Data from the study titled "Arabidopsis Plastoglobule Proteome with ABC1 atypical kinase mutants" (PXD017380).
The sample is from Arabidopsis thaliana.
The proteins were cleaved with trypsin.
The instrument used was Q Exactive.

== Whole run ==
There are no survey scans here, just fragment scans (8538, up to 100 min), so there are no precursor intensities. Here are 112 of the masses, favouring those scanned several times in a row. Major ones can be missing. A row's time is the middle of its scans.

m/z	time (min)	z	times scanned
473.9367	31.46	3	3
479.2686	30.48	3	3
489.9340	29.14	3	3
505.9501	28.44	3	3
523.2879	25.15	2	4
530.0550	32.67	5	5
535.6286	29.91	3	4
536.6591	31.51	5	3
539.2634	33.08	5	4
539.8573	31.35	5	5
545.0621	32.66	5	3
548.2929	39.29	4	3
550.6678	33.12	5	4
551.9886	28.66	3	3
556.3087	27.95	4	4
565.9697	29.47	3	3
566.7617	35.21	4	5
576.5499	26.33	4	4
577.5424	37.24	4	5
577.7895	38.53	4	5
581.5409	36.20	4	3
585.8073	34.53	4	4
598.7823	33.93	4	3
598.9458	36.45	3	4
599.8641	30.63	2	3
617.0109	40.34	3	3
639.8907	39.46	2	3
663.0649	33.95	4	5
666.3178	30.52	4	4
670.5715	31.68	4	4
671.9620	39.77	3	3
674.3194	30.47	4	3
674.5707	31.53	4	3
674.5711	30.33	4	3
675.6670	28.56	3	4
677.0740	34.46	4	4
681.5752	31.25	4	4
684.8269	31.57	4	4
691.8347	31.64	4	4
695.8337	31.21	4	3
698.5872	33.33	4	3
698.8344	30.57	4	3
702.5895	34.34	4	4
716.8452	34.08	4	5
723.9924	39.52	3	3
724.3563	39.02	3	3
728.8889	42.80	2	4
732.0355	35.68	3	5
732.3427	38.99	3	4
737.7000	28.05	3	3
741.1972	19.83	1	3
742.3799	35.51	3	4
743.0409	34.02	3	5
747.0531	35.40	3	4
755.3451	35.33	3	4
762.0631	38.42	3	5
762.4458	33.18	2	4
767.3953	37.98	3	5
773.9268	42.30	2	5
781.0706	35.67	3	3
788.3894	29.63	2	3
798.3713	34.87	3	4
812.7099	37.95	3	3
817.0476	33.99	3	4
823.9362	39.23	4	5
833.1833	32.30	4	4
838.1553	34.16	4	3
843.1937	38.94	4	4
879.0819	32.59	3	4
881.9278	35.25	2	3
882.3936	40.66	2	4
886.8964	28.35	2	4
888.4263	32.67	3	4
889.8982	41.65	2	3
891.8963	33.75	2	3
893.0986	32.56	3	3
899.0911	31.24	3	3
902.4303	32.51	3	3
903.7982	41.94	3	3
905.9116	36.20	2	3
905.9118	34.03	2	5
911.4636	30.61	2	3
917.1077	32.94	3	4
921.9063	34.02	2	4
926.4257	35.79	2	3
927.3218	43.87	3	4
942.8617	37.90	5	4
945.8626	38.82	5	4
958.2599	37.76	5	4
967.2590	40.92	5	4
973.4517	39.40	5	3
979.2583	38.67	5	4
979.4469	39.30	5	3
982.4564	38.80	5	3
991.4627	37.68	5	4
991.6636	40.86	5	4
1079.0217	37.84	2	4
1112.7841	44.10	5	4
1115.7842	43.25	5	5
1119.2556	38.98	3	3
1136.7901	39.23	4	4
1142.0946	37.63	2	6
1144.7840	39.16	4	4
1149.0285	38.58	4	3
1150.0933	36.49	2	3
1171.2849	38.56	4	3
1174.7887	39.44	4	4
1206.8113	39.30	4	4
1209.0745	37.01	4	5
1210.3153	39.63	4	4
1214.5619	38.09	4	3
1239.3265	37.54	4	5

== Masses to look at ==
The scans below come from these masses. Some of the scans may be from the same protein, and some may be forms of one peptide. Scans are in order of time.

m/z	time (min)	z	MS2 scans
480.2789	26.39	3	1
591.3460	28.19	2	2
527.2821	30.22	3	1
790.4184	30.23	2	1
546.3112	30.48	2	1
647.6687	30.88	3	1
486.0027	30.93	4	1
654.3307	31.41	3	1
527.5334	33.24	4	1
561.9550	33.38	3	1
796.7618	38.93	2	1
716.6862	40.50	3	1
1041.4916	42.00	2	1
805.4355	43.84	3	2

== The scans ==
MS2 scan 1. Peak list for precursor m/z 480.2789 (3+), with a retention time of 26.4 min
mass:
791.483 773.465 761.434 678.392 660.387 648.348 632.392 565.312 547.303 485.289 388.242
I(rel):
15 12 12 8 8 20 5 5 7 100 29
Candidate: EKAHVLLYPGGVR - 90%
Protein: Phytyl ester synthase 2, chloroplastic (PES2, Q9LW26)
Peak assignments: 485.289 y5 | 547.303 b5-H2O | 565.312 b5 | 648.348 y6 | 660.387 b6-H2O | 678.392 b6 | 761.434 y7 | 773.465 b7-H2O | 791.483 b7

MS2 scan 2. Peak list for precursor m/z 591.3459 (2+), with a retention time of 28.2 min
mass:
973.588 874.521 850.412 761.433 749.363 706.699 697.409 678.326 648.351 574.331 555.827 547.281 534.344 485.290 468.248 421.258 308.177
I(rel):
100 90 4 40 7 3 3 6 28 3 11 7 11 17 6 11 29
Compared with scan 1, this peptide measures about 257.14 Da lighter. Recurring here: that scan's y5, y6 and y7. Shifted by that mass: that scan's b5 to 308.177 (b3 here), b6 to 421.258 (b4 here), b7 to 534.344 (b5 here).
Candidate: AHVLLYPGGVR - 99%
Protein: Phytyl ester synthase 2, chloroplastic (PES2, Q9LW26)
Peak assignments: 308.177 b3 | 421.258 b4 | 485.290 y5 | 534.344 b5 | 555.827 y10++ | 648.351 y6 | 697.409 b6 | 761.433 y7 | 874.521 y8 | 973.588 y9

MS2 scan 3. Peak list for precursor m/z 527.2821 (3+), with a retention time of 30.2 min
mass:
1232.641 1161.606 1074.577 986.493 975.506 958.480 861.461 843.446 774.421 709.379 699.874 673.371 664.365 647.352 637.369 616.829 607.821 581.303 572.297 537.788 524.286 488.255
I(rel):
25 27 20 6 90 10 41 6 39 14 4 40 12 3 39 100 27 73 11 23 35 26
Candidate: YAIASVNSHIYSVR - 99%
Protein: Phytyl ester synthase 2, chloroplastic (PES2, Q9LW26)
Peak assignments: 488.255 y8++ | 524.286 y4 | 537.788 y9++ | 572.297 y10-H2O++ | 581.303 y10++ | 607.821 y11-H2O++ | 616.829 y11++ | 637.369 y5 | 664.365 y12-H2O++ | 673.371 y12++ | 699.874 y13-H2O++ | 774.421 y6 | 843.446 y7-H2O | 861.461 y7 | 958.480 y8-NH3 | 975.506 y8 | 1074.577 y9 | 1161.606 y10 | 1232.641 y11

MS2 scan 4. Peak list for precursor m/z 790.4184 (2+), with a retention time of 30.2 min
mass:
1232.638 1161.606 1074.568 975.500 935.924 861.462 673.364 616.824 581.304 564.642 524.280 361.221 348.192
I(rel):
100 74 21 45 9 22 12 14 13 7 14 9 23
Same neutral mass as scan 3, at another charge and at about the same time. Shared peaks include that scan's y7, y8, y9, y10, y10++, y11, y11++ and y12++.
Candidate: YAIASVNSHIYSVR - 99%
Protein: Phytyl ester synthase 2, chloroplastic (PES2, Q9LW26)
Peak assignments: 348.192 b3 | 361.221 y3 | 524.280 y4 | 581.304 y10++ | 616.824 y11++ | 673.364 y12++ | 861.462 y7 | 975.500 y8 | 1074.568 y9 | 1161.606 y10 | 1232.638 y11

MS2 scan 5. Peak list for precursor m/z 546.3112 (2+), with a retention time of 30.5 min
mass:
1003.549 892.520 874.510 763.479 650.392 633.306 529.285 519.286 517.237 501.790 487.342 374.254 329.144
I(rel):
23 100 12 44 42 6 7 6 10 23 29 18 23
Candidate: AQELYLQVK - 90%
Protein: Phytyl ester synthase 2, chloroplastic (PES2, Q9LW26)
Peak assignments: 329.144 b3 | 501.790 y8-H2O++ | 650.392 y5 | 763.479 y6 | 874.510 y7-H2O | 892.520 y7 | 1003.549 y8-NH3

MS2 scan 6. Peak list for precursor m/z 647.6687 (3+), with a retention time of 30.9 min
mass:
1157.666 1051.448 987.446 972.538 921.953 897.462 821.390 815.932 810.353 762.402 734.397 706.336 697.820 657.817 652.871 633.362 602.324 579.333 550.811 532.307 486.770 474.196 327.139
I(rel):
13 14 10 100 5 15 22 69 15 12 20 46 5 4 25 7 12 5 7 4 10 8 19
Candidate: FYYYFGKPIETAGKEK - 99%
Protein: Phytyl ester synthase 2, chloroplastic (PES2, Q9LW26)
Peak assignments: 474.196 b3 | 486.770 y9++ | 532.307 y5 | 550.811 y10++ | 579.333 y11++ | 633.362 y6 | 652.871 y12++ | 734.397 y13++ | 762.402 y7 | 815.932 y14++ | 897.462 y15++ | 972.538 y9 | 1157.666 y11

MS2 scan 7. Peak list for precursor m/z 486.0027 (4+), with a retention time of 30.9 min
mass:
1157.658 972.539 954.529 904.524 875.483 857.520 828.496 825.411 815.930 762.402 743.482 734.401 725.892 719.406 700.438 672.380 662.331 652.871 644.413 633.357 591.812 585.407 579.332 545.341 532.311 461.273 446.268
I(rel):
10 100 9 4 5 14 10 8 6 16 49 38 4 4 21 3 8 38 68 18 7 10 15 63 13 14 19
Same neutral mass as scan 6, in a different charge state and at about the same time. Recurring here: that scan's y6, y7, y9, y11, y11++, y12++, y13++ and y14++.
Candidate: FYYYFGKPIETAGKEK - 99%
Protein: Phytyl ester synthase 2, chloroplastic (PES2, Q9LW26)
Peak assignments: 461.273 y4 | 532.311 y5 | 579.332 y11++ | 633.357 y6 | 652.871 y12++ | 725.892 y13-NH3++ | 734.401 y13++ | 762.402 y7 | 815.930 y14++ | 875.483 y8 | 954.529 y9-H2O | 972.539 y9 | 1157.658 y11

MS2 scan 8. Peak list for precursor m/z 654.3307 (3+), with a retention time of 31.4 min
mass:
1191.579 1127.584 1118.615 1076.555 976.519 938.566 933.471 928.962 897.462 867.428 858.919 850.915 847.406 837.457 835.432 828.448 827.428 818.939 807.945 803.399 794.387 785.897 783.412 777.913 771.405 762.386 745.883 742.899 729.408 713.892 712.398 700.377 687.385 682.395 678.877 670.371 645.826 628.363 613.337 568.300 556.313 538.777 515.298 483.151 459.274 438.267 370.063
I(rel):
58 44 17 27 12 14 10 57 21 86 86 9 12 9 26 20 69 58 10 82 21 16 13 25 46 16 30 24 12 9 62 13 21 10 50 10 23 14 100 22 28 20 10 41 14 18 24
Candidate: NLQDSLVDTKM(+15.99)FDKYK - 99%
Protein: Phytyl ester synthase 2, chloroplastic (PES2, Q9LW26)
Peak assignments: 438.267 y3 | 538.777 y8++ | 645.826 y10++ | 700.377 y5 | 745.883 y12++ | 771.405 y13-CH4SO++ | 783.412 y6-CH4SO | 794.387 y13-H2O++ | 803.399 y13++ | 835.432 y14-CH4SO++ | 847.406 y6 | 858.919 y14-NH3++ | 867.428 y14++ | 1076.555 y8 | 1127.584 y9-CH4SO | 1191.579 y9

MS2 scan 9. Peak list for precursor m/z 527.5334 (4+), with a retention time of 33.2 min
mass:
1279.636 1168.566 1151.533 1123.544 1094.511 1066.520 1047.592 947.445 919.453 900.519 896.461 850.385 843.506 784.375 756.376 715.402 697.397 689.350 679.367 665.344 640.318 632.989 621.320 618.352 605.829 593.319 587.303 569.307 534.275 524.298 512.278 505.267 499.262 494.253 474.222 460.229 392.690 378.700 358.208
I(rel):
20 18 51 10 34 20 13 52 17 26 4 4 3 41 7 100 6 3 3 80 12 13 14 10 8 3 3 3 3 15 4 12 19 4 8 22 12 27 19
Candidate: IPGRFYYYFGKPIETAGK - 99%
Protein: Phytyl ester synthase 2, chloroplastic (PES2, Q9LW26)
Peak assignments: 358.208 y7++ | 499.262 y17++++ | 505.267 y5 | 524.298 y10++ | 605.829 y11++ | 618.352 y6 | 621.320 internal-PGRFY | 632.989 y16+++ | 665.344 y17+++ | 697.397 y7-H2O | 715.402 y7 | 843.506 y8 | 900.519 y9 | 1047.592 y10

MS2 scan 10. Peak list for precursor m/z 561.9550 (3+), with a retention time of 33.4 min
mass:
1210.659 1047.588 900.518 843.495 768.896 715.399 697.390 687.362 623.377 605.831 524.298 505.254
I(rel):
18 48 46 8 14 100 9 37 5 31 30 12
Compared with scan 7, the neutral mass is about 257.14 Da lighter. Moved by the same mass, divided by the ion's charge: that scan's y9 to 715.399 (y7 here), y11 to 900.518 (y9 here), y12++ to 524.298 (y10++ here), y13++ to 605.831 (y11++ here), y14++ to 687.362 (y12++ here).
Candidate: FYYYFGKPIETAGK - 99%
Protein: Phytyl ester synthase 2, chloroplastic (PES2, Q9LW26)
Peak assignments: 524.298 y10++ | 605.831 y11++ | 687.362 y12++ | 697.390 y7-H2O | 715.399 y7 | 768.896 y13++ | 843.495 y8 | 900.518 y9 | 1047.588 y10 | 1210.659 y11

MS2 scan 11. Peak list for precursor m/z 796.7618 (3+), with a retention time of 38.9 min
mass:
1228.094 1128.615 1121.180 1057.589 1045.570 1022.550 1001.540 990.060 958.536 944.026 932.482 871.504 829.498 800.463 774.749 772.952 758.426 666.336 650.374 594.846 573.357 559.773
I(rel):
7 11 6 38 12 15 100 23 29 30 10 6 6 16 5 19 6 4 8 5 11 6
Candidate: MGGVGGGM(+15.99)LRDVLAVSANLPTLSR via the M+1 peak - 40%; alternatively M(+15.99)GGVGGGMLRDVLAVSANLPTLSR via the M+1 peak - 20%; alternatively something unlisted - 40%
Protein: Phytyl ester synthase 2, chloroplastic (PES2, Q9LW26), if the peptide is right
Peak assignments (first sequence): 800.463 y7 | 871.504 y8 | 958.536 y9 | 1057.589 y10 | 1128.615 y11

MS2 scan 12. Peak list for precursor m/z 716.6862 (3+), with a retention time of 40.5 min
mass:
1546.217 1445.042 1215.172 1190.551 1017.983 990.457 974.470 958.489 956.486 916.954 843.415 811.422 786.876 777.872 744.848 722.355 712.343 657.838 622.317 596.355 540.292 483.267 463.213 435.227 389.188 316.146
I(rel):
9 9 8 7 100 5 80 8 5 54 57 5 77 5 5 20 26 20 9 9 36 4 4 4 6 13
Candidate: LSDFLEEAREFVGDGGGPPR - 99%
Protein: Phytyl ester synthase 2, chloroplastic (PES2, Q9LW26)
Peak assignments: 316.146 b3 | 435.227 a4 | 463.213 b4 | 483.267 y5 | 540.292 y6 | 622.317 y12++ | 657.838 y13++ | 712.343 y8 | 722.355 y14++ | 777.872 y15-H2O++ | 786.876 y15++ | 843.415 y16++ | 916.954 y17++ | 958.489 y10 | 974.470 y18++ | 1017.983 y19++ | 1190.551 b10

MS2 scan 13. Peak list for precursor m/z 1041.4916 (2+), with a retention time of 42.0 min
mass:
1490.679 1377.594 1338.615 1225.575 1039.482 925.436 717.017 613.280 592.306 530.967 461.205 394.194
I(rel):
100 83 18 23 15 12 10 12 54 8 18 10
Candidate: MLYQASHGWSSEIPTFDL - 60%; alternatively something unlisted - 40%
Protein: Phytyl ester synthase 2, chloroplastic (PES2, Q9LW26), if the peptide is right
Peak assignments: 394.194 y3 | 461.205 internal-PTFD | 592.306 y5 | 1377.594 b12 | 1490.679 b13

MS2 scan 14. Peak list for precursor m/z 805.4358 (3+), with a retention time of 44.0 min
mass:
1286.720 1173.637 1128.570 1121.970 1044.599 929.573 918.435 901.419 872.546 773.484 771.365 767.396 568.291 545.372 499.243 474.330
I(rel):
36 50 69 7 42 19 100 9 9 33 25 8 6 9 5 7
Candidate: KLDDNGQFPLLEDGVDLATIIK - 90%
Protein: Phytyl ester synthase 2, chloroplastic (PES2, Q9LW26)
Peak assignments: 474.330 y4 | 499.243 b9-H2O++ | 545.372 y5 | 771.365 b7 | 773.484 y7 | 872.546 y8 | 901.419 b8-NH3 | 918.435 b8 | 929.573 y9 | 1044.599 y10 | 1128.570 b10 | 1173.637 y11 | 1286.720 y12

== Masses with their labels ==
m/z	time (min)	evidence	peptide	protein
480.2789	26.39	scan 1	EKAHVLLYPGGVR	PES2
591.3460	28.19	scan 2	AHVLLYPGGVR	PES2
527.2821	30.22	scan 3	YAIASVNSHIYSVR	PES2
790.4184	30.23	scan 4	YAIASVNSHIYSVR	PES2
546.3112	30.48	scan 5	AQELYLQVK	PES2
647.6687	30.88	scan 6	FYYYFGKPIETAGKEK	PES2
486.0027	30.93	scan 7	FYYYFGKPIETAGKEK	PES2
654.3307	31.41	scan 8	NLQDSLVDTKM(+15.99)FDKYK	PES2
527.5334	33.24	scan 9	IPGRFYYYFGKPIETAGK	PES2
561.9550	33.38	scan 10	FYYYFGKPIETAGK	PES2
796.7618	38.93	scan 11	MGGVGGGM(+15.99)LRDVLAVSANLPTLSR via the M+1 peak (only a guess)	PES2, if the peptide is right
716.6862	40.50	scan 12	LSDFLEEAREFVGDGGGPPR	PES2
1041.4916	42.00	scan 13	MLYQASHGWSSEIPTFDL (uncertain)	PES2, if the peptide is right
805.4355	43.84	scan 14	KLDDNGQFPLLEDGVDLATIIK	PES2

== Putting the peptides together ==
- Scans 1, 2, 3, 4, 5, 6, 7, 8, 9, 10, 12 and 14: 10 peptides of Phytyl ester synthase 2, chloroplastic (PES2, Q9LW26). These scans cover residues 87-106, 312-325, 359-380, 484-499, 517-529, 623-642 and 650-658 of its 701 residues. Scans 11 and 13 may belong here too.